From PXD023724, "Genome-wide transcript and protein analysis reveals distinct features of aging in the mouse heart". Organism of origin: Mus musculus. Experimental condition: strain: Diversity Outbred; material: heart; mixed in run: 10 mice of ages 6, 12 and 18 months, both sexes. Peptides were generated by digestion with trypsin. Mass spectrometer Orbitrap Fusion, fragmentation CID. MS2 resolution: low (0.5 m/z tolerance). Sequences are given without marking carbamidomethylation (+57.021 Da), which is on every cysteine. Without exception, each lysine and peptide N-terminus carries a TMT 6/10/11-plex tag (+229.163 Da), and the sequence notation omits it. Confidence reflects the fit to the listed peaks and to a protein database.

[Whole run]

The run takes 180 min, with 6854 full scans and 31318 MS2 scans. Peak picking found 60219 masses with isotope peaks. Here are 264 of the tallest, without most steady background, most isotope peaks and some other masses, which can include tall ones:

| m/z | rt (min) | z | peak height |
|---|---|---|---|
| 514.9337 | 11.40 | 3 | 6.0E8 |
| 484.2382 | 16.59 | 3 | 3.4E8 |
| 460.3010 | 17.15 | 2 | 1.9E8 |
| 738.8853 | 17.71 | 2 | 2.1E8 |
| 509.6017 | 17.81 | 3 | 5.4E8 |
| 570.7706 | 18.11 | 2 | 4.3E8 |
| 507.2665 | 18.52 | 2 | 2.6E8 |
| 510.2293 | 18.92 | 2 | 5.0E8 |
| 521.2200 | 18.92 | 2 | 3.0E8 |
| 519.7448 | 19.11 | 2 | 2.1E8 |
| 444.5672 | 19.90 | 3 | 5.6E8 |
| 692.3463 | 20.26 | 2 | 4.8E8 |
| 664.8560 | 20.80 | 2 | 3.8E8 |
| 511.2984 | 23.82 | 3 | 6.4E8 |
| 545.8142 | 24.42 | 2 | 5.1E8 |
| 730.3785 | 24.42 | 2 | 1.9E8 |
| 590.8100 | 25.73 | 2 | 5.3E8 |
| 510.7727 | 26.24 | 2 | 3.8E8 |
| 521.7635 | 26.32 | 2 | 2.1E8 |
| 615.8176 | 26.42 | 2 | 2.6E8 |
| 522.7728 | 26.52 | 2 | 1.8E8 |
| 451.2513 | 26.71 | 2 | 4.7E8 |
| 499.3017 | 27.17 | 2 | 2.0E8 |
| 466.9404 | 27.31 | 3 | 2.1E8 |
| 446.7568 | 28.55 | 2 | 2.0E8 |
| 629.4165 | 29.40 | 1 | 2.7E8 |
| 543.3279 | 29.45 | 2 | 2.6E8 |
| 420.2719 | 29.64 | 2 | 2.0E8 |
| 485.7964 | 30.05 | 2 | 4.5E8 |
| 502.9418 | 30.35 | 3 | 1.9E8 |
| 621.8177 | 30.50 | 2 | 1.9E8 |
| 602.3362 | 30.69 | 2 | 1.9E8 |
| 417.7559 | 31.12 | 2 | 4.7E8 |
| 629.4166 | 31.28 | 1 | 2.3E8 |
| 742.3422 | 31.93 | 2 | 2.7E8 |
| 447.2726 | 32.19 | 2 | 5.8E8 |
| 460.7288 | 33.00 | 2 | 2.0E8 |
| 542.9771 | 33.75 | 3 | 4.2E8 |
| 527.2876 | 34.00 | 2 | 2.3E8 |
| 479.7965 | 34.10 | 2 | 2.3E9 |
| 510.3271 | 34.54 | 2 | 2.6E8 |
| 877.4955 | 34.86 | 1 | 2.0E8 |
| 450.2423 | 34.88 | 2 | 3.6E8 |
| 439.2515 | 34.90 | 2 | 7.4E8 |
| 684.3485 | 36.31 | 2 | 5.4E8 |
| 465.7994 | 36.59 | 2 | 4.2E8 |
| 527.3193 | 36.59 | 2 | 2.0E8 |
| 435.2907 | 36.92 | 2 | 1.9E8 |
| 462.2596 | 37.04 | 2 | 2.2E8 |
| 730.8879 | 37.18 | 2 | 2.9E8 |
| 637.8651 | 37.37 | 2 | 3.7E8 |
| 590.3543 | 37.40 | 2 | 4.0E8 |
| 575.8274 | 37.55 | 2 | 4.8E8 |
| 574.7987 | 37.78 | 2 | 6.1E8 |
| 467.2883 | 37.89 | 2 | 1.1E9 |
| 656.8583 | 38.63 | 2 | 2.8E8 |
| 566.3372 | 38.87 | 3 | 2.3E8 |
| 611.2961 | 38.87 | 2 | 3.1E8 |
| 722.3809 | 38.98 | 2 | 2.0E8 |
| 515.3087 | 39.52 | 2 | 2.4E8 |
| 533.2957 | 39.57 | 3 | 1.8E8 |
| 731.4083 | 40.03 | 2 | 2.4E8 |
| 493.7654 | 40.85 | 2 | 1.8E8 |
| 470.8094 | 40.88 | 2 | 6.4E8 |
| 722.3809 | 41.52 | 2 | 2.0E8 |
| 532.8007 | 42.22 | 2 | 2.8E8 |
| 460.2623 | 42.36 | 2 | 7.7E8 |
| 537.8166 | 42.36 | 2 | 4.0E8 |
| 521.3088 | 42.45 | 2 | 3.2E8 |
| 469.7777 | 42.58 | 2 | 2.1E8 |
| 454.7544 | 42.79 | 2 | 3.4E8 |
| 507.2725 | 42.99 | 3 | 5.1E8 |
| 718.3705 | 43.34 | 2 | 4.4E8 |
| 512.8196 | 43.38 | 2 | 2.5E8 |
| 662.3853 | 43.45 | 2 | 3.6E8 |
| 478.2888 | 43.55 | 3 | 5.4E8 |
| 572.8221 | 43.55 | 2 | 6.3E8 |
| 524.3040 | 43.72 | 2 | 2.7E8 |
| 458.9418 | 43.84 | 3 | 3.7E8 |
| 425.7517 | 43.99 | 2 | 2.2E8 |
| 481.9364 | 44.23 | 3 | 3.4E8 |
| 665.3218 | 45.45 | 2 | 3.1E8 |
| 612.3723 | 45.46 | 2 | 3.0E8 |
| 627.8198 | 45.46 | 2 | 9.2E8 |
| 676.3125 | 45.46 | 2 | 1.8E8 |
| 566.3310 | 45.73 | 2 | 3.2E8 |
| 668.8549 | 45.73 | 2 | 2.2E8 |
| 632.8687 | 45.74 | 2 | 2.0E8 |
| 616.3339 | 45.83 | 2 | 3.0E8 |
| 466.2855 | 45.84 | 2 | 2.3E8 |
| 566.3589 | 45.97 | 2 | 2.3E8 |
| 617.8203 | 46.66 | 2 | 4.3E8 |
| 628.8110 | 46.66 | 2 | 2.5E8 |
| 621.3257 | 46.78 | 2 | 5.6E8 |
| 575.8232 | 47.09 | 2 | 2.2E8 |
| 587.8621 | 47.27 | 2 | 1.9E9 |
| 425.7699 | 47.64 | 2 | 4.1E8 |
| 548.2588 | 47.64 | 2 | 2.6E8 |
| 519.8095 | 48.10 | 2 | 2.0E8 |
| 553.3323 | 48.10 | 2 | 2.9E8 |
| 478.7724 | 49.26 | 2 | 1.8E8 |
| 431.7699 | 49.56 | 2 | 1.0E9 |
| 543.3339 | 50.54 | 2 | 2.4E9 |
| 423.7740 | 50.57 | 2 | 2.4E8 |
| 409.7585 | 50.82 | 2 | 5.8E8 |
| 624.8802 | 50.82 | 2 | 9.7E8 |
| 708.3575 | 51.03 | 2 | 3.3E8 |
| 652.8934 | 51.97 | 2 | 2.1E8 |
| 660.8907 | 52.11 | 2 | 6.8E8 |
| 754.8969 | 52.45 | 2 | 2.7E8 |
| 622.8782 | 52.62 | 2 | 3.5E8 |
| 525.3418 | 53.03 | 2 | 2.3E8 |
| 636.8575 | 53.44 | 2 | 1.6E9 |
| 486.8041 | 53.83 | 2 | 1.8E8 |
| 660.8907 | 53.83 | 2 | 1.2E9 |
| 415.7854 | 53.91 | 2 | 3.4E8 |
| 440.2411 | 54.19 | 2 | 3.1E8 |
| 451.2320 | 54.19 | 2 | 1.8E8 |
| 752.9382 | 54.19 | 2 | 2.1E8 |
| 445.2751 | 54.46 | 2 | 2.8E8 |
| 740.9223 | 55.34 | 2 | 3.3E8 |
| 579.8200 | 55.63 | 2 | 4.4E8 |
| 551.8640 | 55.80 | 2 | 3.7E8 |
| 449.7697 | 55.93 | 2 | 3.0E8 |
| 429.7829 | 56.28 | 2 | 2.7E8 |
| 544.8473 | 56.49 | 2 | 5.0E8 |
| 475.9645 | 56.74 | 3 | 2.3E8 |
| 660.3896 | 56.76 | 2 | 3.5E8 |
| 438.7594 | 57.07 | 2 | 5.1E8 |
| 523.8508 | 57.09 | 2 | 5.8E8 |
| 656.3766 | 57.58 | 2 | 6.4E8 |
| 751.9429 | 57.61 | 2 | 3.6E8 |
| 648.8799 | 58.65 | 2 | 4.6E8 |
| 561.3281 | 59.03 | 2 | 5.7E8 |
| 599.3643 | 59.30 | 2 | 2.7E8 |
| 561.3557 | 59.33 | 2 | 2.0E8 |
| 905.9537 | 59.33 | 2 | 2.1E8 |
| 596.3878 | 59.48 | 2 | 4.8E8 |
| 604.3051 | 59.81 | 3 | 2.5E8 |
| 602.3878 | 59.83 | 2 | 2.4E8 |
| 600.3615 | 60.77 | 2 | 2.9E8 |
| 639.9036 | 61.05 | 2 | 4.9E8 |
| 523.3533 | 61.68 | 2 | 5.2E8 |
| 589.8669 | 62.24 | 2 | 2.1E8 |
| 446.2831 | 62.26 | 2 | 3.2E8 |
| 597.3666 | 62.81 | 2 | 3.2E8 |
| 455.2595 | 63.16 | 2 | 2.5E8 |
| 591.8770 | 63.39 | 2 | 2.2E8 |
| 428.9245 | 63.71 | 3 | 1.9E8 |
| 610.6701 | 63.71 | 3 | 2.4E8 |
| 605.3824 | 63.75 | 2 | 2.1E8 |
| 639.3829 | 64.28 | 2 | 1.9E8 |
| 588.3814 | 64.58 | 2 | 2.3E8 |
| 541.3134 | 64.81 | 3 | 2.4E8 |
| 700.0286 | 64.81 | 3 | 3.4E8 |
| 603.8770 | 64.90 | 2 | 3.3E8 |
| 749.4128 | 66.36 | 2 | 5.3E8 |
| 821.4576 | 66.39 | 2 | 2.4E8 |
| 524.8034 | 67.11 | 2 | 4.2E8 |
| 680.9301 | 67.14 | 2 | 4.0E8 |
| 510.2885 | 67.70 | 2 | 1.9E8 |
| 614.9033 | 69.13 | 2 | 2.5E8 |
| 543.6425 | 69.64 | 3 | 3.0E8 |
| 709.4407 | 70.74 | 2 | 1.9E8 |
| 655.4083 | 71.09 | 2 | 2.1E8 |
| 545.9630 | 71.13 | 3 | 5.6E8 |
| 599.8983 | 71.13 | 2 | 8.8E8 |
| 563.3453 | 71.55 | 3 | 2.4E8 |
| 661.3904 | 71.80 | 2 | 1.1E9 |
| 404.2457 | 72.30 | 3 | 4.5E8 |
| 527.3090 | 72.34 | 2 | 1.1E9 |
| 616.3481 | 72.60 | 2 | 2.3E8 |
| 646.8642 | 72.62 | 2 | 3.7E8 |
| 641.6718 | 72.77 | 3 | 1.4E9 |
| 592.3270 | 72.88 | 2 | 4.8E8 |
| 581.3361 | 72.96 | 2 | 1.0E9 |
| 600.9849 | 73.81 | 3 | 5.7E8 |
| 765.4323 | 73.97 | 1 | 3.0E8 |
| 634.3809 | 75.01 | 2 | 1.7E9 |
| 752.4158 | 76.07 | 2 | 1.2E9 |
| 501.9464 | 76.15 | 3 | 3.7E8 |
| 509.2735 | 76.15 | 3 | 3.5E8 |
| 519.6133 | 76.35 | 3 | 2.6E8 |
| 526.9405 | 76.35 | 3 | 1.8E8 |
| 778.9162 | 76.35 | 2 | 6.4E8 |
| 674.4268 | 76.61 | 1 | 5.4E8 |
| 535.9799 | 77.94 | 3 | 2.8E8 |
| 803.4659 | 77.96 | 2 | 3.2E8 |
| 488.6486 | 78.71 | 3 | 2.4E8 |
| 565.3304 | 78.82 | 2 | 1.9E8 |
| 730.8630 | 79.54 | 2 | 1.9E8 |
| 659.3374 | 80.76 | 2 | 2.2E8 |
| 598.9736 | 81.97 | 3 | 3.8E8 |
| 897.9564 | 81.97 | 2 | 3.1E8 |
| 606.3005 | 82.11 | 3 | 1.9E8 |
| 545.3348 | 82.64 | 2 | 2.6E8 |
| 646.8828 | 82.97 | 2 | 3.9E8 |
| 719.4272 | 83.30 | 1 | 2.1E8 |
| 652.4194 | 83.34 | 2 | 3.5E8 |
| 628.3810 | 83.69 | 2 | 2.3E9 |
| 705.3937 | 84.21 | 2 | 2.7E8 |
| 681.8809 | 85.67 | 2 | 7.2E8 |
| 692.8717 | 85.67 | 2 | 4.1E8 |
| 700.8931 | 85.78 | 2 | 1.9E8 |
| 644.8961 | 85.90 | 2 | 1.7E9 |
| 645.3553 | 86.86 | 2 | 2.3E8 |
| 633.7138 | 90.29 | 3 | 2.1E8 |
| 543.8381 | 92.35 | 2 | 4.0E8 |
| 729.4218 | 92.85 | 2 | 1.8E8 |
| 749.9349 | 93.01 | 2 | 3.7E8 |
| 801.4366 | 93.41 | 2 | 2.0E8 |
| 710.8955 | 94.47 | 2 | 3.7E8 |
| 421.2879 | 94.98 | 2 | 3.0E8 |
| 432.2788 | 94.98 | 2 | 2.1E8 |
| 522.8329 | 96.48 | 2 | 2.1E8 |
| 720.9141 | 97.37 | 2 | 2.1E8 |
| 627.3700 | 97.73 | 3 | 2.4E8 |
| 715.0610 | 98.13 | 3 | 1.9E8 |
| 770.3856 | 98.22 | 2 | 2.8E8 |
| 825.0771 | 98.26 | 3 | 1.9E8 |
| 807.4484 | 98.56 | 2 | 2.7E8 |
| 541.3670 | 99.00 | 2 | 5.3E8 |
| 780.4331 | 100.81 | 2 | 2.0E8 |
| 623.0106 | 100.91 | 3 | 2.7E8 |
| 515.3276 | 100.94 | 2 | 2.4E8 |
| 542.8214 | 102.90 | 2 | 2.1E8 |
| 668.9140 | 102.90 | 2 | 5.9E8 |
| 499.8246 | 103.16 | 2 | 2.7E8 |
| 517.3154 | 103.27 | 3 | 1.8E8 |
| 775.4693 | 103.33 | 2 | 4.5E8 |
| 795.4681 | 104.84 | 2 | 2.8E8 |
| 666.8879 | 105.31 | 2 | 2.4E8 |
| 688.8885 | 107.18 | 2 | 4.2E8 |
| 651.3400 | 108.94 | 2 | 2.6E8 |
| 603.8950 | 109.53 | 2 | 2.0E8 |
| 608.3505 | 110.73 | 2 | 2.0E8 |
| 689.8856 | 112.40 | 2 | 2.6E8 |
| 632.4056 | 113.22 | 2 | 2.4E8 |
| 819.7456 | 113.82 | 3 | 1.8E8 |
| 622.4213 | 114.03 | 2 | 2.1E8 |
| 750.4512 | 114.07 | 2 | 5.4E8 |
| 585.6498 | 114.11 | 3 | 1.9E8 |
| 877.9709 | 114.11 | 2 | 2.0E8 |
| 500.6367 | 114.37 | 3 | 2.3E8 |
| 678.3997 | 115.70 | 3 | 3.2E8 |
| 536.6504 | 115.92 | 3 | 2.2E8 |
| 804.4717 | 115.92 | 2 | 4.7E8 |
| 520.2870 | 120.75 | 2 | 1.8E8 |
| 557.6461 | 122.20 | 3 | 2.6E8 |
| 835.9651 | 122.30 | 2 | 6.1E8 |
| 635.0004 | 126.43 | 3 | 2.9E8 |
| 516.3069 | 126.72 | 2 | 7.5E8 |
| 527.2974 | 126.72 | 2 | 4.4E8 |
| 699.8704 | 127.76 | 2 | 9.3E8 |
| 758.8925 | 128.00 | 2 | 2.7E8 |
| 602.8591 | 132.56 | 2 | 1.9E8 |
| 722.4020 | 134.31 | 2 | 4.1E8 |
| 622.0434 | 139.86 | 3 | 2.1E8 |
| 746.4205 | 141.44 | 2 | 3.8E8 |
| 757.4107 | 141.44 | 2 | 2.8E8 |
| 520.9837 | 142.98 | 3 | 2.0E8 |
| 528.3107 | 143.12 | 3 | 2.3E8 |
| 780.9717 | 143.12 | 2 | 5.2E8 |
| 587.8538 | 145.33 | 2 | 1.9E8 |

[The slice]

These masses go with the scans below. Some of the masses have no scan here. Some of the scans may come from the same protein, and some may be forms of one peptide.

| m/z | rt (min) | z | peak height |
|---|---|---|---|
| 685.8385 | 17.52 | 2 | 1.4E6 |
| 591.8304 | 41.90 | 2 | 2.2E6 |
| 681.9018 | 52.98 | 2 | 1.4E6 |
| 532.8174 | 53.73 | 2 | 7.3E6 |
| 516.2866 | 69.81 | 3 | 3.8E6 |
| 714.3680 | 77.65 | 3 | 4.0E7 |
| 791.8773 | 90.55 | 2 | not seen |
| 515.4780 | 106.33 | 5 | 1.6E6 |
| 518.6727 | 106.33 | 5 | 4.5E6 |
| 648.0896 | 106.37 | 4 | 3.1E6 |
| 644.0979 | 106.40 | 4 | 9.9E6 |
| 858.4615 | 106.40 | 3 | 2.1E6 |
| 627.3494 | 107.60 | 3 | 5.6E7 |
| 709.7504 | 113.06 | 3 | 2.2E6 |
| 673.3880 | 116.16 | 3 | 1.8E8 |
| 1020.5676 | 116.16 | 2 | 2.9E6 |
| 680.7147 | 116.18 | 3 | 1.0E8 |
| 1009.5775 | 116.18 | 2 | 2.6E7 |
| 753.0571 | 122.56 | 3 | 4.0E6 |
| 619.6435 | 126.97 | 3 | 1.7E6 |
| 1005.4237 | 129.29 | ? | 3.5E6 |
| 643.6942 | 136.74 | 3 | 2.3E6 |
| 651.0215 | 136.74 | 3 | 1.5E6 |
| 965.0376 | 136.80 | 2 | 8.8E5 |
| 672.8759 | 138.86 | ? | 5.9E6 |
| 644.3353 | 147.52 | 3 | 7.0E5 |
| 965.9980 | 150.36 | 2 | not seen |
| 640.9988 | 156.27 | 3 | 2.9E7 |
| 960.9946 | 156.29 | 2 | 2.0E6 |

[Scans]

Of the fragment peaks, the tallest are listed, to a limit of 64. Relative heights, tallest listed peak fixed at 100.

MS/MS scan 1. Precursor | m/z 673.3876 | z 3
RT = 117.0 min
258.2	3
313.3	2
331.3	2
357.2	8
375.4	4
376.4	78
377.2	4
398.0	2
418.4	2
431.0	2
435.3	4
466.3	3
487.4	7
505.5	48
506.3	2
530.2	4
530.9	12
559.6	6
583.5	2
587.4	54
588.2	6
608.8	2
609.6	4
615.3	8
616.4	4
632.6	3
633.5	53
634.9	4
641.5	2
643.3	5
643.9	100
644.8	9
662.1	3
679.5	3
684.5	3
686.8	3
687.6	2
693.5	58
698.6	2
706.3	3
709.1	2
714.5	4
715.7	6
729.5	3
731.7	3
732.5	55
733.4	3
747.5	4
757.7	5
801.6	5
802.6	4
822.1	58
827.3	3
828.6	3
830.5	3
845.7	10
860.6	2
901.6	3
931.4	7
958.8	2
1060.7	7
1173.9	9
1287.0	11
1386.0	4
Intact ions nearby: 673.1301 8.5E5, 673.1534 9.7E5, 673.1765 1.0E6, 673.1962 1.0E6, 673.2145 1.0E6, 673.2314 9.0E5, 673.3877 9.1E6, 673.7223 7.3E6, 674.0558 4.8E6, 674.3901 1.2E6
Proposed peptide: TSGGQSLAELIVQEK
Conf.: very high
From: Myosin-binding protein C, cardiac-type (Mybpc3, O70468)
What each peak is: 643.9 (b11^2+), 376.4 (y1), 693.5 (b12^2+), 822.1 (b14^2+), 732.5 (y4), 587.4 (b10^2+), 633.5 (y3), 505.5 (y2), 530.9 (b9^2+), 1287.0 (b11), 845.7 (y5), 1173.9 (b10), 1060.7 (b9), 487.4 (y2-18), 757.7 (b13^2+), 714.5 (y4-18), 747.5 (b6), 1386.0 (b12), 729.5 (b6-18), 828.6 (y5-17), 733.4 (y4 isotope), 418.4 (b2), 506.3 (y2 isotope), 860.6 (b7), 431.0 (b7^2+), 331.3 (b1), 958.8 (y6)

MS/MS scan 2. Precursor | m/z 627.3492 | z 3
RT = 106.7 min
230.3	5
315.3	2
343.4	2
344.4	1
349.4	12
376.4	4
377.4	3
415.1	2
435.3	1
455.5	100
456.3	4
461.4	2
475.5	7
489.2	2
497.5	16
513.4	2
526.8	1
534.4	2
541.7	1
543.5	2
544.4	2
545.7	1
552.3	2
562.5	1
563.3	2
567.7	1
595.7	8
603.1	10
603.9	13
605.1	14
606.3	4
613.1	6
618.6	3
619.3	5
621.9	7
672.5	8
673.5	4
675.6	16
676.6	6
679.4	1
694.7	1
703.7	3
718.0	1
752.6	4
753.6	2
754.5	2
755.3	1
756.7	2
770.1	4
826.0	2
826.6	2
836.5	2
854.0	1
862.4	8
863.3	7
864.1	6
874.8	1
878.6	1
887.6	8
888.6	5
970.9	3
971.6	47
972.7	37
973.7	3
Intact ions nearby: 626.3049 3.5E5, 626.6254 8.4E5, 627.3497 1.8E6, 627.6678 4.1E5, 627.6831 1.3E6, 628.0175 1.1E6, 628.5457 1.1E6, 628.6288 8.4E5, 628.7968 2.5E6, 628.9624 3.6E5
Proposed peptide: LTVELADPDAEVK and a sodium ion in place of a proton (+21.982 Da), position not fixed by the fragments
Conf.: high
From: Myosin-binding protein C, cardiac-type (Mybpc3, O70468)
What each peak is: 455.5 (y6^2+), 971.6 (b7), 972.7 (b7 isotope), 605.1 (y9^2+), 349.4 (y4^2+), 672.5 (b4), 475.5 (y2), 376.4 (y1), 673.5 (b4 isotope), 703.7 (b11^2+)

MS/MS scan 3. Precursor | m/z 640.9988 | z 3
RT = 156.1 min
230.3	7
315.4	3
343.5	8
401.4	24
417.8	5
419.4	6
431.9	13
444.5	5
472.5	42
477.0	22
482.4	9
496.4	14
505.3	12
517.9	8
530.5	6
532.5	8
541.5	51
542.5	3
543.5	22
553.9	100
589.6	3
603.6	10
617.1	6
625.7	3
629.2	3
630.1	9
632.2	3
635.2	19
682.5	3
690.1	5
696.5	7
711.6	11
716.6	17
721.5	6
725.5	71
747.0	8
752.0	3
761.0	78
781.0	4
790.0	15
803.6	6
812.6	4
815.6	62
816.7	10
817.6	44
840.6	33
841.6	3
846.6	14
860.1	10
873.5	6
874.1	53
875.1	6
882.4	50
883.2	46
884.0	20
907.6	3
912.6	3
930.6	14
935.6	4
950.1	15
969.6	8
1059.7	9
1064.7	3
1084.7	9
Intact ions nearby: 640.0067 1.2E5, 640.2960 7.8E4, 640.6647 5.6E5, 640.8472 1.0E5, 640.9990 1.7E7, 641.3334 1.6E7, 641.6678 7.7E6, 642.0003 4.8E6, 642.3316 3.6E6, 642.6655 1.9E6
Proposed peptide: LEAPAEEDVWEILR and a sodium ion in place of a proton (+21.982 Da), position not fixed by the fragments
Conf.: high
From: Myosin-binding protein C, cardiac-type (Mybpc3, O70468)
What each peak is: 553.9 (b8^2+), 761.0 (b11^2+), 725.5 (y12^2+), 815.6 (y6), 874.1 (b13^2+), 541.5 (y8^2+), 817.6 (b12^2+), 472.5 (b2), 840.6 (b6), 401.4 (y3), 477.0 (y7^2+), 543.5 (b3), 635.2 (p-18^3+), 716.6 (y5), 790.0 (y13^2+), 711.6 (b5), 603.6 (b9^2+), 816.7 (y6 isotope), 969.6 (b7), 532.5 (y8-18^2+), 343.5 (b1), 696.5 (b10^2+), 530.5 (y4), 444.5 (a2), 690.1 (y11^2+), 935.6 (y7-17), 781.0 (y13-18^2+), 812.6 (a6), 315.4 (a1), 841.6 (b6 isotope), 1064.7 (y8-17), 752.0 (b11-18^2+)

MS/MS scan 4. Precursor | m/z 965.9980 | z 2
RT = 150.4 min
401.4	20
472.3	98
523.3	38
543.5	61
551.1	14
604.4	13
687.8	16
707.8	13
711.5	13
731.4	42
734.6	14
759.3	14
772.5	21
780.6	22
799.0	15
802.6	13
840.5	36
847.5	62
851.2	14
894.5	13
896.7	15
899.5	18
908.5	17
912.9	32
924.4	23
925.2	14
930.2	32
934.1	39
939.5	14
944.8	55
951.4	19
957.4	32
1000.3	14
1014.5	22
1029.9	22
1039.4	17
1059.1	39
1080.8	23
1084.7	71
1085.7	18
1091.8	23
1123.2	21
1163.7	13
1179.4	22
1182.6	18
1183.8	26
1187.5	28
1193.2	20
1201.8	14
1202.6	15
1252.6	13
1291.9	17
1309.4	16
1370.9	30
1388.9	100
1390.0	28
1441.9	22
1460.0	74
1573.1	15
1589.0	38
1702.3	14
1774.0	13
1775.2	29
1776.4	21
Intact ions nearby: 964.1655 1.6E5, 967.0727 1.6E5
Relative to scan 3, this peptide measures about 10.01 Da heavier. Shared peaks include scan 3's b2, b3, b5, b6 and y3.
Proposed peptide: LEAPAEEDVW[Dioxidation]EILR
Conf.: high
From: Myosin-binding protein C, cardiac-type (Mybpc3, O70468)
What each peak is: 1388.9 (y11), 472.3 (b2), 1460.0 (y12), 1084.7 (b8), 847.5 (y6), 543.5 (b3), 1589.0 (y13), 840.5 (b6), 957.4 (p-18^2+), 1390.0 (y11 isotope), 1183.8 (b9), 1091.8 (y8), 1441.9 (y12-18), 401.4 (y3), 1085.7 (b8 isotope), 1291.9 (y10), 711.5 (b5)

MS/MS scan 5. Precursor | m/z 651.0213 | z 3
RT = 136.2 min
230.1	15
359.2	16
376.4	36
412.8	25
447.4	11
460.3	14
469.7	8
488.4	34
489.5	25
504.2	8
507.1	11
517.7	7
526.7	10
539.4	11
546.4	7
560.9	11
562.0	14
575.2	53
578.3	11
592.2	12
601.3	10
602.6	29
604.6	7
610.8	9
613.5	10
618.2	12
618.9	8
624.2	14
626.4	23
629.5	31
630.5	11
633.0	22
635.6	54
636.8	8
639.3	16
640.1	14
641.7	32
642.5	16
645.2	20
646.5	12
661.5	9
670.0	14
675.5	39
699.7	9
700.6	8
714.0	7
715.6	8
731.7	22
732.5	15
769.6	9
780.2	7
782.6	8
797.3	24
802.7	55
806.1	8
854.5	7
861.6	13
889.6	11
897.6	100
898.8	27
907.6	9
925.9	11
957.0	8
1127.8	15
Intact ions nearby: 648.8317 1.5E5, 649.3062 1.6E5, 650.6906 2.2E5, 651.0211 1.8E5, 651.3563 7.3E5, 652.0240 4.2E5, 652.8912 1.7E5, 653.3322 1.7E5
Proposed peptide: EEWPALGDAEILK plus a sodium ion in place of a proton (+21.982 Da), site not determined
Conf.: high
From: Dystrophin (Dmd, P11531)
What each peak is: 802.7 (y5), 575.2 (b8^2+), 675.5 (b10^2+), 376.4 (y1), 488.4 (b2), 602.6 (y3), 489.5 (y2), 797.3 (y12^2+), 731.7 (y4), 645.2 (p-18^3+), 359.2 (b1), 460.3 (a2), 646.5 (a3), 507.1 (b7^2+), 610.8 (b9^2+), 546.4 (y8-18^2+)

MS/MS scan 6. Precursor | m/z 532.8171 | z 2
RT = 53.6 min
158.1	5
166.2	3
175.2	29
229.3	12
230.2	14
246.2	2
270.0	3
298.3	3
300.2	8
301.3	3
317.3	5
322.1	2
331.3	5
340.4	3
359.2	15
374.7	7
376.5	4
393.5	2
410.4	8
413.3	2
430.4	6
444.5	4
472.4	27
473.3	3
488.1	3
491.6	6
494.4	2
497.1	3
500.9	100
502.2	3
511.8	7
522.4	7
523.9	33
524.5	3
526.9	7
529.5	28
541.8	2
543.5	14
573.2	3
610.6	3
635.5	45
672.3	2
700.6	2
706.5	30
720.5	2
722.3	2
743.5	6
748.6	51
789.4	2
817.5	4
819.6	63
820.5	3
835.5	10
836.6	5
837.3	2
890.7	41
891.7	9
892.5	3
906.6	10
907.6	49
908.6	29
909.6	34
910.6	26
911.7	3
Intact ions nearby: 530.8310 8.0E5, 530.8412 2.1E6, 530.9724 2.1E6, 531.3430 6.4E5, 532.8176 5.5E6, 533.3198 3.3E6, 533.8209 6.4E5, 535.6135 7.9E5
Proposed peptide: EYLLAAR
Conf.: very high
From: ADAMTS-like 5 (Adamtsl5, D3Z689)
What each peak is: 819.6 (b5), 748.6 (b4), 635.5 (b3), 890.7 (b6), 523.9 (p-18^2+), 706.5 (y6), 175.2 (y1), 359.2 (b1), 543.5 (y5), 229.3 (y2-17), 891.7 (b6 isotope), 300.2 (y3-17), 522.4 (b2), 430.4 (y4), 331.3 (a1), 317.3 (y3), 820.5 (b5 isotope), 246.2 (y2), 494.4 (a2)

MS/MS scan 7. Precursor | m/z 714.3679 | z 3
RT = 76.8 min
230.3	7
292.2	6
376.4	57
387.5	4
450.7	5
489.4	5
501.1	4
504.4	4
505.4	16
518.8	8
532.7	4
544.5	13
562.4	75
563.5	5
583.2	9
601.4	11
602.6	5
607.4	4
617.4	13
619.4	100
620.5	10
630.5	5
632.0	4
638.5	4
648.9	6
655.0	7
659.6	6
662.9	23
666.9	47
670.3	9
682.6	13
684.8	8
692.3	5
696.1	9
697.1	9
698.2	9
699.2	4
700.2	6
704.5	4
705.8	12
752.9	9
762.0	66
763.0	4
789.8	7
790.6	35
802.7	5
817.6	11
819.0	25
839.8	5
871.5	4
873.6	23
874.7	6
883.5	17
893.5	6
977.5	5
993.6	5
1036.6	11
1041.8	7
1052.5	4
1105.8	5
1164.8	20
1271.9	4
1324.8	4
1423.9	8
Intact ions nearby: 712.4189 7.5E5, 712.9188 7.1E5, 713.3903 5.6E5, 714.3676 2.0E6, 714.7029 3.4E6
Proposed peptide: SLADDAAYQCVVGGEK
Conf.: very high
From: Myosin-binding protein C, cardiac-type (Mybpc3, O70468)
What each peak is: 619.4 (y4), 562.4 (y3), 762.0 (b12^2+), 376.4 (y1), 790.6 (b13^2+), 819.0 (b14^2+), 873.6 (b7), 662.9 (b10^2+), 1164.8 (b9), 883.5 (b15^2+), 505.4 (y2), 544.5 (y3-18 or y8-18^2+), 705.8 (y11^2+), 817.6 (y6), 1036.6 (b8), 601.4 (y4-18), 620.5 (y4 isotope), 583.2 (b9^2+), 752.9 (b12-18^2+), 697.1 (y11-18^2+), 670.3 (y10^2+), 1423.9 (b11), 518.8 (b8^2+), 1105.8 (y8), 489.4 (y7^2+), 602.6 (y4-18 isotope), 977.5 (y7), 563.5 (y3 isotope), 1324.8 (b10)

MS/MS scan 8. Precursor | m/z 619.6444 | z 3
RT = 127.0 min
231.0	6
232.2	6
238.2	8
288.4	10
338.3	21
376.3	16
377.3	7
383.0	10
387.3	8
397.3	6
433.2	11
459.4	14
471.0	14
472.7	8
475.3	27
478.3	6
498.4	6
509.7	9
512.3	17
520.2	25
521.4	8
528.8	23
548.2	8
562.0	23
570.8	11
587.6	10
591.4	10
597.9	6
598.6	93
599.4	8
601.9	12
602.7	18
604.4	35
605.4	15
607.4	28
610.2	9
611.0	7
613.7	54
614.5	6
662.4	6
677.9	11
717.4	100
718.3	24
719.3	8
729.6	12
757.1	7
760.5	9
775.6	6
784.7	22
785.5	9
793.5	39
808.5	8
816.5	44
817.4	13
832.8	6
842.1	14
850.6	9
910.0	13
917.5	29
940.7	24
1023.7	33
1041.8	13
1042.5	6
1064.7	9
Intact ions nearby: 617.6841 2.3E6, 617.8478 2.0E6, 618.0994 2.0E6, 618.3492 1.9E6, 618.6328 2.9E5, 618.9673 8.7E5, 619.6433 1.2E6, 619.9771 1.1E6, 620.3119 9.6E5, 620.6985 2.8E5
Proposed peptide: TM[Oxidation]EWFTVLEHYR
Conf.: very high
From: Myosin-binding protein C, cardiac-type (Mybpc3, O70468)
What each peak is: 717.4 (y5), 613.7 (p-18^3+), 816.5 (y6), 793.5 (b4), 604.4 (y4), 917.5 (y7), 607.4 (b3), 475.3 (y3), 718.3 (y5 isotope), 562.0 (b7-18^2+), 338.3 (y2), 512.3 (b6-18^2+), 605.4 (y4 isotope), 459.4 (y7^2+), 842.1 (b11^2+), 817.4 (y6 isotope), 570.8 (b7^2+), 760.5 (b10^2+), 1064.7 (y8), 238.2 (y3^2+), 397.3 (b4^2+), 478.3 (b2)

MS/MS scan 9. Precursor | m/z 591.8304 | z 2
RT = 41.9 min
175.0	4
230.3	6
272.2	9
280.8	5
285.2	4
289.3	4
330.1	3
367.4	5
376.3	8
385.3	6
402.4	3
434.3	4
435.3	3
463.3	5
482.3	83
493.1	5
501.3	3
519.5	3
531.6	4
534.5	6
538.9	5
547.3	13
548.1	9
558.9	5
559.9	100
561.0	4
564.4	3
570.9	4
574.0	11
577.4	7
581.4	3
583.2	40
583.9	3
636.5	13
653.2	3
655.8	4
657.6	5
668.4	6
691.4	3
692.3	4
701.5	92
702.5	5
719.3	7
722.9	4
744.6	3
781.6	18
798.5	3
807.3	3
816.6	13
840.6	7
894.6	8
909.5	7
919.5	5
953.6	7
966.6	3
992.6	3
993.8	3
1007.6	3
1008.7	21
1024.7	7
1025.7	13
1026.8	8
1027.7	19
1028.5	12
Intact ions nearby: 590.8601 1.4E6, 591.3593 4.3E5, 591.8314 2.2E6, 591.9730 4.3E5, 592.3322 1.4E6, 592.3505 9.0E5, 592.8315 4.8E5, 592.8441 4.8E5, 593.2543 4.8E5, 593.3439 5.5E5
Proposed peptide: HDWIINR
Conf.: very high
From: Holocytochrome c-type synthase (Hccs, P53702)
What each peak is: 701.5 (y5), 482.3 (b2), 583.2 (p-18^2+), 1008.7 (b6), 781.6 (b4), 816.6 (y6), 272.2 (y2-17), 894.6 (b5), 668.4 (b3), 385.3 (y3-17), 367.4 (b1), 702.5 (y5 isotope), 289.3 (y2), 798.5 (y6-18), 402.4 (y3)

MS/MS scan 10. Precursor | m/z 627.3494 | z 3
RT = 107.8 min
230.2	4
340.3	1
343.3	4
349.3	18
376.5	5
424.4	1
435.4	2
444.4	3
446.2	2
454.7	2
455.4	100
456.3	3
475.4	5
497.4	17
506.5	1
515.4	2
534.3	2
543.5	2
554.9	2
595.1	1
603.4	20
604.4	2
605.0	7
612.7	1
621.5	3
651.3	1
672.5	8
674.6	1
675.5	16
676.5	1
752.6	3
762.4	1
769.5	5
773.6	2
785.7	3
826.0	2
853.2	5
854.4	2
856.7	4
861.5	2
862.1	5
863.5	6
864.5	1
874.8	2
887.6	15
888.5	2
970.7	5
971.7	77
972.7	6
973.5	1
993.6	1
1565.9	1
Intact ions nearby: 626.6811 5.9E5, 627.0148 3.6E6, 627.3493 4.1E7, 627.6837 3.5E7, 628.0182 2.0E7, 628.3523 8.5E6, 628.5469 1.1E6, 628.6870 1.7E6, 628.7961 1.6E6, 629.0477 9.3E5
The same precursor as scan 2. A modification may sit on another residue here, which would move the fragments between the two sites. The peaks in common include that scan's b4, b7, y1, y2, y6^2+ and y9^2+.
Proposed peptide: LTVELADPDAEVK with a sodium ion in place of a proton (+21.982 Da) (unlocalised)
Conf.: high
From: Myosin-binding protein C, cardiac-type (Mybpc3, O70468)
What each peak is: 455.4 (y6^2+), 971.7 (b7), 603.4 (b9^2+), 675.5 (y4), 672.5 (b4), 605.0 (y9^2+), 972.7 (b7 isotope), 376.5 (y1), 475.4 (y2), 769.5 (y12^2+), 343.3 (b1), 856.7 (b6), 785.7 (b5), 621.5 (p-18^3+), 444.4 (b2), 543.5 (b3), 676.5 (y4 isotope)

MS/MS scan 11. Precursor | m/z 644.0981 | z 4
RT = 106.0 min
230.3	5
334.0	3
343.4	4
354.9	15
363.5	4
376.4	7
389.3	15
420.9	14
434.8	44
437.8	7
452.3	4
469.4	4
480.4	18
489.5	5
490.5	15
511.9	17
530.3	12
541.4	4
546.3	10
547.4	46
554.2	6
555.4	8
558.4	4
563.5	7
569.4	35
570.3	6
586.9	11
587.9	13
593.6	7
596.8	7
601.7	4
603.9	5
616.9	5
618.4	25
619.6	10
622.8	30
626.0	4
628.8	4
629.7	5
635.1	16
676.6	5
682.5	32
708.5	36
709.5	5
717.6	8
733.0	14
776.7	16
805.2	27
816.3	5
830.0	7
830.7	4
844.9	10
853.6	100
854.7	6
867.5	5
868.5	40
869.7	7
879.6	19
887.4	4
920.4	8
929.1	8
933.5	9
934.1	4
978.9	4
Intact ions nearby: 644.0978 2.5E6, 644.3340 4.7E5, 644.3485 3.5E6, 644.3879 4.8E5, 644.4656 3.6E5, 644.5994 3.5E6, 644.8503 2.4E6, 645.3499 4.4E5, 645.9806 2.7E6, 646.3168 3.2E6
Proposed peptide: IHLDCPGSTPDTIVVVAGNK + a sodium ion in place of a proton (+21.982 Da) (site open)
Conf.: high
From: a variant or close relative of Myosin-binding protein C, cardiac-type (Mybpc3, O70468)
What each peak is: 853.6 (y15^2+), 547.4 (y3), 434.8 (b5^2+), 868.5 (b5), 708.5 (b4), 682.5 (y11^2+), 805.2 (y14^2+), 618.4 (y4), 879.6 (b14^2+), 480.4 (b2), 511.9 (b7^2+), 776.7 (y13^2+), 354.9 (b4^2+), 490.5 (y2), 733.0 (y12^2+), 530.3 (y3-17), 619.6 (y4 isotope), 933.5 (y16^2+), 555.4 (b8^2+), 929.1 (b15^2+), 717.6 (y5), 593.6 (b3), 376.4 (y1), 830.0 (b13^2+), 869.7 (b5 isotope), 709.5 (b4 isotope), 343.4 (b1), 452.3 (a2)

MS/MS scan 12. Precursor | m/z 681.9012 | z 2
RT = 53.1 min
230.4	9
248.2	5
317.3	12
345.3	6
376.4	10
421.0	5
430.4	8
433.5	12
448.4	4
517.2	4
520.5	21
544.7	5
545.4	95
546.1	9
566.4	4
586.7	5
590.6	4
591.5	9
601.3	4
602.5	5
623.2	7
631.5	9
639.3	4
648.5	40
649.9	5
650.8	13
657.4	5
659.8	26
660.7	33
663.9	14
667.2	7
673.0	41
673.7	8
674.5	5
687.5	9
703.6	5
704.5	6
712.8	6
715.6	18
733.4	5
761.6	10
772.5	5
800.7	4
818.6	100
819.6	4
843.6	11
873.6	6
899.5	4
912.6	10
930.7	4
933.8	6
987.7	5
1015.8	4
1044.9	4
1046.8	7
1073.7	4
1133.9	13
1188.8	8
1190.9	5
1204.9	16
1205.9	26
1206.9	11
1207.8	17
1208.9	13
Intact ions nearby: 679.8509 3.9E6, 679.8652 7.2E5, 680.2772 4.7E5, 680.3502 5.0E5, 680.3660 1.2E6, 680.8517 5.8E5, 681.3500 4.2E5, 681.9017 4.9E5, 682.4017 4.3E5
Proposed peptide: SLDGLGASGK
Conf.: very high
From: RelA-associated inhibitor (Ppp1r13l, Q5I1X5)
What each peak is: 818.6 (y7), 545.4 (b3), 673.0 (p-18^2+), 648.5 (y5), 520.5 (y3), 715.6 (b5), 433.5 (y2), 317.3 (b1), 843.6 (b7), 376.4 (y1), 912.6 (b8-18), 761.6 (y6), 631.5 (y5-17), 591.5 (y4), 687.5 (a5), 430.4 (b2), 1046.8 (y9), 933.8 (y8), 987.7 (b9), 772.5 (b6), 602.5 (b4), 800.7 (y7-18), 819.6 (y7 isotope), 930.7 (b8)

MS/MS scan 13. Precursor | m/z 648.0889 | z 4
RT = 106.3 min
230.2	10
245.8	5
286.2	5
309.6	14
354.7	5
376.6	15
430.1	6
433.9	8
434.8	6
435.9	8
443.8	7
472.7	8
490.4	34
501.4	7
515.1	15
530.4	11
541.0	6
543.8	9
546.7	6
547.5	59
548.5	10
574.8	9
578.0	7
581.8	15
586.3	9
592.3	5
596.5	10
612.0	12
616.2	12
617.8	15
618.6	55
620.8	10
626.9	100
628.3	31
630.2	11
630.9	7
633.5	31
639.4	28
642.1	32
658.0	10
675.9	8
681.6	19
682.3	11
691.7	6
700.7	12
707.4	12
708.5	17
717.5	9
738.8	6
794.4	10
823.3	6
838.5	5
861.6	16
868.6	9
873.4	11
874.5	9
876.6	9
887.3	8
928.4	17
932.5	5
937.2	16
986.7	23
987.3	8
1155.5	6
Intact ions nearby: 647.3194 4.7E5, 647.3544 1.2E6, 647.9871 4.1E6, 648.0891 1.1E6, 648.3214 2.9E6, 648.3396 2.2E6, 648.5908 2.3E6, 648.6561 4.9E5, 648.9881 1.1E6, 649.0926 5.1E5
Relative to scan 11, the neutral mass is about 15.96 Da heavier. Shared peaks include scan 11's b4, b5, y1, y2, y3, y4 and y5. Shifted by that mass, divided by the ion's charge: scan 11's b15^2+ to 937.2, y15^2+ to 861.6.
Proposed peptide: IHLDCPGSTPDTIVVVAGNK and a calcium ion in place of two protons (+37.947 Da), position not fixed by the fragments
Conf.: high
From: a variant or close relative of Myosin-binding protein C, cardiac-type (Mybpc3, O70468)
What each peak is: 547.5 (y3), 618.6 (y4), 490.4 (y2), 642.1 (y10^2+), 986.7 (b16^2+), 681.6 (y11-18^2+), 708.5 (b4), 937.2 (b15^2+), 861.6 (y15^2+), 376.6 (y1), 515.1 (y8^2+), 530.4 (y3-17), 548.5 (y3 isotope), 717.5 (y5), 868.6 (b5), 245.8 (y2^2+)

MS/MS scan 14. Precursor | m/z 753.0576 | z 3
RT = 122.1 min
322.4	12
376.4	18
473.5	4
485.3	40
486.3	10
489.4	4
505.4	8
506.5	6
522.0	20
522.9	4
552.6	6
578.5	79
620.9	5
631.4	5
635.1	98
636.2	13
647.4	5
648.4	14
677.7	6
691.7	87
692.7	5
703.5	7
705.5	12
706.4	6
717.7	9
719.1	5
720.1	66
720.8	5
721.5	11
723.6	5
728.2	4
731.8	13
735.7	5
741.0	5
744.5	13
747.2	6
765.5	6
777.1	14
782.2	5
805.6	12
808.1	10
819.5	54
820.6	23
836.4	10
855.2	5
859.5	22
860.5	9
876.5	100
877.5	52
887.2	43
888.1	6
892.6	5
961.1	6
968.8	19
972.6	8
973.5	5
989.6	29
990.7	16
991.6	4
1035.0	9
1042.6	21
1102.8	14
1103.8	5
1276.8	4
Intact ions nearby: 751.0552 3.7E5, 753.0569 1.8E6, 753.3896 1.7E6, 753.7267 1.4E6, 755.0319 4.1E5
Proposed peptide: THCVVSELIIGNGYYFR
Conf.: very high
From: Myosin-binding protein C, cardiac-type (Mybpc3, O70468)
What each peak is: 876.5 (y7), 635.1 (b9^2+), 691.7 (b10^2+), 578.5 (b8^2+), 720.1 (b11^2+), 819.5 (y6), 877.5 (y7 isotope), 887.2 (b14^2+), 485.3 (y3), 989.6 (y8), 820.6 (y6 isotope), 859.5 (y7-17), 1042.6 (b7), 522.0 (b7^2+), 968.8 (b15^2+), 990.7 (y8 isotope), 648.4 (y4), 1102.8 (y9), 777.1 (b12^2+), 705.5 (y5), 805.6 (b13^2+), 322.4 (y2), 486.3 (y3 isotope), 860.5 (y7-17 isotope), 972.6 (y8-17), 706.4 (y5 isotope), 973.5 (y8-17 isotope), 631.4 (y4-17), 1103.8 (y9 isotope)

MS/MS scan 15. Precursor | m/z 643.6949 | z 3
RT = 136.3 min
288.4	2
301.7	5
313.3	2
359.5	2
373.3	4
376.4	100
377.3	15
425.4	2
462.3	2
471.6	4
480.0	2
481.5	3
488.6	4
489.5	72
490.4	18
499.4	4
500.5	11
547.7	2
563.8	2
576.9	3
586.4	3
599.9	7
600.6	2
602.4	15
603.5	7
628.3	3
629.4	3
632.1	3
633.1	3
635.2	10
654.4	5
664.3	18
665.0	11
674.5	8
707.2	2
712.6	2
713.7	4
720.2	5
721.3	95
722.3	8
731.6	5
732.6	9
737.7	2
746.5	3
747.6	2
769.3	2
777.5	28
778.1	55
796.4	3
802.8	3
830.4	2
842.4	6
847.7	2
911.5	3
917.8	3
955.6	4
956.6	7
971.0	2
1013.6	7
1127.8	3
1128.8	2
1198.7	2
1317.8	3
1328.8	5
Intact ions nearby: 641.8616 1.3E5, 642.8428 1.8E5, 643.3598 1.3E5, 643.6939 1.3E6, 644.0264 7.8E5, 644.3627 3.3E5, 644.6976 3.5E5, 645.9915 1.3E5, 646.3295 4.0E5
Relative to scan 5, the neutral mass is about 21.98 Da lighter. Shared peaks include that scan's y1, y2, y3 and y4. Moved by the same mass, divided by the ion's charge: that scan's b9^2+ to 599.9, b10^2+ to 664.3.
Proposed peptide: EEWPALGDAEILK
Conf.: very high
From: Dystrophin (Dmd, P11531)
What each peak is: 376.4 (y1), 721.3 (b11^2+ or y11^2+), 489.5 (y2), 664.3 (b10^2+), 490.4 (y2 isotope), 377.3 (y1 isotope), 602.4 (y3), 674.5 (b3), 603.5 (y3 isotope), 599.9 (b9^2+), 842.4 (b5), 731.6 (y4), 955.6 (b6), 917.8 (y6), 1127.8 (b8), 1128.8 (b8 isotope), 1198.7 (b9)

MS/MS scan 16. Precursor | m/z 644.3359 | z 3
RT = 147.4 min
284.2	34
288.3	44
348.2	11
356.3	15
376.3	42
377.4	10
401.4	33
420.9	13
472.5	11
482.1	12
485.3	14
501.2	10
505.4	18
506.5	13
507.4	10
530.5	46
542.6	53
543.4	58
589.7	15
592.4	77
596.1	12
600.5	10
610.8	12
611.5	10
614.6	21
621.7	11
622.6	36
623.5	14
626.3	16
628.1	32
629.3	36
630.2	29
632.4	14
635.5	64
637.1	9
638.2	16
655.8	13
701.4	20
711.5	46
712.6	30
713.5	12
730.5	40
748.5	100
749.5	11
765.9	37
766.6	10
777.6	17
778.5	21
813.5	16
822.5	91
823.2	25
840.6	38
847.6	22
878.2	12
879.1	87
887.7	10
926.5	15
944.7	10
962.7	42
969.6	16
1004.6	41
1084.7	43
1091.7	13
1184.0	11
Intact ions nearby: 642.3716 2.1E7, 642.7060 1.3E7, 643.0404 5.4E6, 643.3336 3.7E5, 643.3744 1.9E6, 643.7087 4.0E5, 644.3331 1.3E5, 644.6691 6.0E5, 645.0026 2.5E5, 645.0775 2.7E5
Same neutral mass as scan 4, in a different charge state, but 3 min earlier. The peaks in common include scan 4's b2, b3, b5, b6, b8, y3, y6 and y8.
Proposed peptide: LEAPAEEDVW[Dioxidation]EILR
Conf.: high
From: Myosin-binding protein C, cardiac-type (Mybpc3, O70468)
What each peak is: 748.5 (y5), 822.5 (b12^2+), 879.1 (b13^2+), 592.4 (b9^2+), 543.4 (b3), 530.5 (y4), 711.5 (b5), 288.3 (y2), 1084.7 (b8), 962.7 (y7), 730.5 (y12^2+), 840.6 (b6), 765.9 (b11^2+), 401.4 (y3), 847.6 (y6), 701.4 (b10^2+), 969.6 (b7), 813.5 (b12-18^2+), 485.3 (b7^2+), 1091.7 (y8), 482.1 (y7^2+), 610.8 (y9^2+), 472.5 (b2), 749.5 (y5 isotope)

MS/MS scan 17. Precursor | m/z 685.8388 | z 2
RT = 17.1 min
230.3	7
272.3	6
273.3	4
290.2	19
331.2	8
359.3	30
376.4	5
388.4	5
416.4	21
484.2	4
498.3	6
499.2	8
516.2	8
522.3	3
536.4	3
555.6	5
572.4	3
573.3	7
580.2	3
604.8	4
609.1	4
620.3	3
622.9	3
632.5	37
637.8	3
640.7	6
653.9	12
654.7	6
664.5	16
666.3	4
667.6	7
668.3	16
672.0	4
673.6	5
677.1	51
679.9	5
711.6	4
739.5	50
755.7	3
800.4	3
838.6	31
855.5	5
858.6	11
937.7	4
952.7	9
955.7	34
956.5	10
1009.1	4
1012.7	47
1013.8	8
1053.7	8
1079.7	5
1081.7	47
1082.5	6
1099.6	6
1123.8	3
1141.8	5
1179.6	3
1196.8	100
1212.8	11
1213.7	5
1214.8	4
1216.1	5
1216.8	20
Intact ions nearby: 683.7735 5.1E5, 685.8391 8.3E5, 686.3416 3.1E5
Proposed peptide: EGPPEVNEDR
Conf.: very high
From: Podocalyxin (Podxl, Q9R0M4)
What each peak is: 1196.8 (b9), 677.1 (p-18^2+), 739.5 (b5), 1012.7 (y9), 1081.7 (b8), 632.5 (y5), 955.7 (y8), 838.6 (b6), 359.3 (b1), 416.4 (b2), 290.2 (y2), 858.6 (y7), 952.7 (b7), 516.2 (y4-17), 331.2 (a1), 1013.8 (y9 isotope), 1053.7 (a8), 272.3 (y2-18), 388.4 (a2), 937.7 (y8-18), 1179.6 (b9-17)

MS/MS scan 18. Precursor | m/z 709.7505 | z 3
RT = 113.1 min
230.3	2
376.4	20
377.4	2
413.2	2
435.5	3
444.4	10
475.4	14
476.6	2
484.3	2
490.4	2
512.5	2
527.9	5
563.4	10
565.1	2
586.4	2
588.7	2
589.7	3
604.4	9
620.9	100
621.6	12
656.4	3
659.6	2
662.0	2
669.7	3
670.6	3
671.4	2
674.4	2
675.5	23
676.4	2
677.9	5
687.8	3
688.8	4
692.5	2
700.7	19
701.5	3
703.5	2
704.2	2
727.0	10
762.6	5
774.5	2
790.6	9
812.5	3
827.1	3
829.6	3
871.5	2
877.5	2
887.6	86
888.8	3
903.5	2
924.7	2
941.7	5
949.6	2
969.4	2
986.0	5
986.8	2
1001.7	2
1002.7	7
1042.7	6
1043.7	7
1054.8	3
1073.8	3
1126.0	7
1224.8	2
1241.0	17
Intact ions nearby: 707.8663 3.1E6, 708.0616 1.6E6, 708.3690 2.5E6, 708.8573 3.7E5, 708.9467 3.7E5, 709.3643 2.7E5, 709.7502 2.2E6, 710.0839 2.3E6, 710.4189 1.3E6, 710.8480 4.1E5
Compared with scan 10, this peptide measures about 247.20 Da heavier. Shared peaks include that scan's y1, y2 and y4. Moved by the same mass, divided by the ion's charge: that scan's b9^2+ to 727.0 (b11^2+ here).
Proposed peptide: IRLTVELADPDAEVK
Conf.: very high
From: Myosin-binding protein C, cardiac-type (Mybpc3, O70468)
What each peak is: 620.9 (b9^2+), 887.6 (y6), 675.5 (y4), 376.4 (y1), 1241.0 (b9), 475.4 (y2), 563.4 (b8^2+), 444.4 (y6^2+), 727.0 (b11^2+), 604.4 (y3), 790.6 (y5), 1002.7 (y7), 527.9 (b7^2+), 762.6 (b12^2+), 941.7 (b6), 669.7 (b10^2+), 827.1 (b13^2+), 1054.8 (b7), 888.8 (y6 isotope), 377.4 (y1 isotope), 924.7 (b6-17), 586.4 (y3-18), 676.4 (y4 isotope), 476.6 (y2 isotope)

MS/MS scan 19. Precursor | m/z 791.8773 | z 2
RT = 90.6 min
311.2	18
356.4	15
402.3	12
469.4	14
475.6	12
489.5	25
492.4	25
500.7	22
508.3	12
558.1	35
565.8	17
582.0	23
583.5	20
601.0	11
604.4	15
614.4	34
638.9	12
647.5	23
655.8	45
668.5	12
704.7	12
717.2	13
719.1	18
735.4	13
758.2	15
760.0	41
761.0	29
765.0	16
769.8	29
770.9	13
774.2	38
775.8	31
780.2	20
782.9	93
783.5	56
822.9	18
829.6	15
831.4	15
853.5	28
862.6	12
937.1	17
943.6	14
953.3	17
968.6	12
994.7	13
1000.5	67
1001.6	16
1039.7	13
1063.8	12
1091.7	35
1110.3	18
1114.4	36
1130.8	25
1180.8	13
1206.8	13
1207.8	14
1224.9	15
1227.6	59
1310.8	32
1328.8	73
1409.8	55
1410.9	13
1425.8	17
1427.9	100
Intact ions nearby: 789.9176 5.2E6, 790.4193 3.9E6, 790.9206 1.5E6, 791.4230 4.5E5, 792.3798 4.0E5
Proposed peptide: FDSCNFNLTVH
Conf.: very high
From: Myosin-binding protein C, cardiac-type (Mybpc3, O70468)
What each peak is: 1427.9 (b10), 782.9 (p-18^2+), 1328.8 (b9), 1000.5 (b6), 1227.6 (b8), 1409.8 (b10-18), 1114.4 (b7), 1091.7 (y9), 853.5 (b5), 492.4 (b2), 583.5 (y5), 1001.6 (b6 isotope), 356.4 (y3), 469.4 (y4), 1410.9 (b10-18 isotope), 1206.8 (y10)

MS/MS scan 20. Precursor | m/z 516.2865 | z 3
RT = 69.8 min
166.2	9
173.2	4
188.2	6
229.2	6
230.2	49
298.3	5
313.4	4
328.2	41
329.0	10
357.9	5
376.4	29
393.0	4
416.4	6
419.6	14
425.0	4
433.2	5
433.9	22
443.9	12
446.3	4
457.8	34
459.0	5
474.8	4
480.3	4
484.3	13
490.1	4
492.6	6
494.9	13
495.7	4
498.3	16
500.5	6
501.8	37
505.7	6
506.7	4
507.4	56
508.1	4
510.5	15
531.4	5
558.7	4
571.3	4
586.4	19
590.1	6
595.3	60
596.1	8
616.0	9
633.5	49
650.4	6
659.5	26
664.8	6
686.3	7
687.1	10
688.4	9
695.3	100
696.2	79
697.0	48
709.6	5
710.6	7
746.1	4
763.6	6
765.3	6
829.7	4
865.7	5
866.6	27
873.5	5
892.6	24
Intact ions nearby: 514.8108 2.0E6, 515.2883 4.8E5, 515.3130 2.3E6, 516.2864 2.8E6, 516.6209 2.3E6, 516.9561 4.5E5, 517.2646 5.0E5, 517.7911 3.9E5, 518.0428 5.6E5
Proposed peptide: SVFTVEGAEK with a sodium ion in place of a proton (+21.982 Da); the site is not settled
Conf.: high
From: Myosin-binding protein C, cardiac-type (Mybpc3, O70468)
What each peak is: 328.2 (y4^2+), 501.8 (b8-18^2+), 376.4 (y1), 892.6 (b6), 586.4 (b9^2+), 616.0 (y9^2+), 763.6 (b5), 416.4 (b2)

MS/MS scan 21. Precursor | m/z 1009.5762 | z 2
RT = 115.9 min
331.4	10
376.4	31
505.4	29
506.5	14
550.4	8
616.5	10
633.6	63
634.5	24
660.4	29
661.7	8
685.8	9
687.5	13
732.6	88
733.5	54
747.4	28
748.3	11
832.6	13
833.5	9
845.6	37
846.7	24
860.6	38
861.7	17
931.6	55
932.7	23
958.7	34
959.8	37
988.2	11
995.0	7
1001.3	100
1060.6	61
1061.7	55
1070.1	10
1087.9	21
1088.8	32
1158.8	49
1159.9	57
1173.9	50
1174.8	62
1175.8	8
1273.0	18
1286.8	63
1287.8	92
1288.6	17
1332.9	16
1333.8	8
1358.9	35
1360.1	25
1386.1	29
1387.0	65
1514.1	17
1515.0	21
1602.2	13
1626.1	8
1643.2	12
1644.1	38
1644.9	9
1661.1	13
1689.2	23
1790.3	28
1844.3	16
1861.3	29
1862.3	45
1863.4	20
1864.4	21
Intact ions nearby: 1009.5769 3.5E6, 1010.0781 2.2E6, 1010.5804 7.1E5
Same neutral mass as scan 1, at another charge. Recurring here: that scan's b10, b11, y1, y2, y3, y4, y5 and y6.
Proposed peptide: TSGGQSLAELIVQEK
Conf.: very high
From: Myosin-binding protein C, cardiac-type (Mybpc3, O70468)
What each peak is: 732.6 (y4), 633.6 (y3), 1286.8 (b11), 1060.6 (b9), 931.6 (b8), 733.5 (y4 isotope), 1173.9 (b10), 1158.8 (y8), 860.6 (b7), 845.6 (y5), 1358.9 (y10), 958.7 (y6), 376.4 (y1), 505.4 (y2), 660.4 (b5), 747.4 (b6), 1360.1 (y10 isotope), 846.7 (y5 isotope), 634.5 (y3 isotope), 932.7 (b8 isotope), 1087.9 (y7), 1514.1 (b13), 861.7 (b7 isotope), 832.6 (a7), 748.3 (b6 isotope), 616.5 (y3-17), 331.4 (b1), 1626.1 (b14-17)

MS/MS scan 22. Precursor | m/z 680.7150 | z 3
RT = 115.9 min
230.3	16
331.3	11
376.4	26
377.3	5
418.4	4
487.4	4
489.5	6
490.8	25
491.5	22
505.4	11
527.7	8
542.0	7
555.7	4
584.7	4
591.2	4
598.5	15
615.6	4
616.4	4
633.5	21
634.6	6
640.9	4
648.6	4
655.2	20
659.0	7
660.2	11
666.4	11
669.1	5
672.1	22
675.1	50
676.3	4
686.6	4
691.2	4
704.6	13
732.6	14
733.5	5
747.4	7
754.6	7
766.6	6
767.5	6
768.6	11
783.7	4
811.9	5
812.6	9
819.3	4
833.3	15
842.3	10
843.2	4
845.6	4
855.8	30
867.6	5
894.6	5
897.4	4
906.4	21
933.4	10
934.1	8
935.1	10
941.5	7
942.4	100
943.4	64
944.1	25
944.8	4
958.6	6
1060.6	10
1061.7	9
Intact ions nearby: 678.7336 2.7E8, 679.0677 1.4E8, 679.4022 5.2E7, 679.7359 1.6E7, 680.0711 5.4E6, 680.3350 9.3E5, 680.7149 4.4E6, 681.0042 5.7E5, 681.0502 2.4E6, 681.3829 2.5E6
Relative to scan 1, this peptide measures about 21.98 Da heavier. Recurring here: that scan's b2, b6, y1, y2, y3, y4, y5 and y6. Shifted by that mass, divided by the ion's charge: scan 1's b9^2+ to 542.0, b10^2+ to 598.5, b11^2+ to 655.2, b12^2+ to 704.6, b13^2+ to 768.6.
Proposed peptide: TSGGQSLAELIVQEK with a sodium ion in place of a proton (+21.982 Da); the site is not settled
Conf.: high
From: Myosin-binding protein C, cardiac-type (Mybpc3, O70468)
What each peak is: 675.1 (p-18^3+), 855.8 (y14^2+), 376.4 (y1), 633.5 (y3), 655.2 (b11^2+), 833.3 (b14^2+), 598.5 (b10^2+), 732.6 (y4), 704.6 (b12^2+), 505.4 (y2), 768.6 (b13^2+), 331.3 (b1), 542.0 (b9^2+), 747.4 (b6), 958.6 (y6), 634.6 (y3 isotope), 377.3 (y1 isotope), 733.5 (y4 isotope), 418.4 (b2), 616.4 (y3-17), 487.4 (y2-18), 783.7 (y12^2+), 691.2 (y10^2+), 845.6 (y5)

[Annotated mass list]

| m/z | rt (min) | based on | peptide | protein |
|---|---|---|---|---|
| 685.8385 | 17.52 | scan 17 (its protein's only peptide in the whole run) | EGPPEVNEDR | Podxl (rests on one peptide) |
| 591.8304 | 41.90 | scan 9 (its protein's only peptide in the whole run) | HDWIINR | Hccs (rests on one peptide) |
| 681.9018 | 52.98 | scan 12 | SLDGLGASGK | Ppp1r13l |
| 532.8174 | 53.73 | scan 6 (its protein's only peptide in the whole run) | EYLLAAR | Adamtsl5 (rests on one peptide) |
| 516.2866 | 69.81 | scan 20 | SVFTVEGAEK with a sodium ion in place of a proton (+21.982 Da) (unlocalised) | Mybpc3 |
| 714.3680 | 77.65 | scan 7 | SLADDAAYQCVVGGEK | Mybpc3 |
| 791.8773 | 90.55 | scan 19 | FDSCNFNLTVH | Mybpc3 |
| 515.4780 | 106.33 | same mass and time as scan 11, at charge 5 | IHLDCPGSTPDTIVVVAGNK and a sodium ion in place of a proton (+21.982 Da), position not fixed by the fragments | a variant or close relative of Mybpc3 |
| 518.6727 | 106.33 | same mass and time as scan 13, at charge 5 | IHLDCPGSTPDTIVVVAGNK plus a calcium ion in place of two protons (+37.947 Da), site not determined | a variant or close relative of Mybpc3 |
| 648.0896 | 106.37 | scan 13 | IHLDCPGSTPDTIVVVAGNK and a calcium ion in place of two protons (+37.947 Da), position not fixed by the fragments | a variant or close relative of Mybpc3 |
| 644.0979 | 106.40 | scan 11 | IHLDCPGSTPDTIVVVAGNK and a sodium ion in place of a proton (+21.982 Da), position not fixed by the fragments | a variant or close relative of Mybpc3 |
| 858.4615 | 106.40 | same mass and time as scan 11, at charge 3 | IHLDCPGSTPDTIVVVAGNK, carrying a sodium ion in place of a proton (+21.982 Da) at an undetermined site | a variant or close relative of Mybpc3 |
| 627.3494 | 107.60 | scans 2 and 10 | LTVELADPDAEVK with a sodium ion in place of a proton (+21.982 Da) (unlocalised) | Mybpc3 |
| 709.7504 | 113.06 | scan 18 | IRLTVELADPDAEVK | Mybpc3 |
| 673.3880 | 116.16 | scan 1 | TSGGQSLAELIVQEK | Mybpc3 |
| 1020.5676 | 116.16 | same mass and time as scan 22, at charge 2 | TSGGQSLAELIVQEK with a sodium ion in place of a proton (+21.982 Da); the site is not settled | Mybpc3 |
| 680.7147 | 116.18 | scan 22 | TSGGQSLAELIVQEK with a sodium ion in place of a proton (+21.982 Da); the site is not settled | Mybpc3 |
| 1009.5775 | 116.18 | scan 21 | TSGGQSLAELIVQEK | Mybpc3 |
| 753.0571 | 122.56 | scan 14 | THCVVSELIIGNGYYFR | Mybpc3 |
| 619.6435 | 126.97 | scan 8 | TM[Oxidation]EWFTVLEHYR | Mybpc3 |
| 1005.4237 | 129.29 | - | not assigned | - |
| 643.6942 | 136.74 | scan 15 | EEWPALGDAEILK | Dmd |
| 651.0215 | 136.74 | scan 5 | EEWPALGDAEILK, carrying a sodium ion in place of a proton (+21.982 Da) at an undetermined site | Dmd |
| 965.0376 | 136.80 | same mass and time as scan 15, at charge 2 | EEWPALGDAEILK | Dmd |
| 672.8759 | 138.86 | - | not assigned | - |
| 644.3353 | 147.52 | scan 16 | LEAPAEEDVW[Dioxidation]EILR | Mybpc3 |
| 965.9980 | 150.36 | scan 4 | LEAPAEEDVW[Dioxidation]EILR | Mybpc3 |
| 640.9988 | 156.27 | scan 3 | LEAPAEEDVWEILR and a sodium ion in place of a proton (+21.982 Da), position not fixed by the fragments | Mybpc3 |
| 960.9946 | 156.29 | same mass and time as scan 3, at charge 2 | LEAPAEEDVWEILR and a sodium ion in place of a proton (+21.982 Da), position not fixed by the fragments | Mybpc3 |

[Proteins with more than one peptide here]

- Scans 1, 2, 3, 4, 7, 8, 10, 11, 13, 14, 16, 18, 19, 20, 21 and 22: 10 peptides of Myosin-binding protein C, cardiac-type (Mybpc3, O70468) or of its close relatives.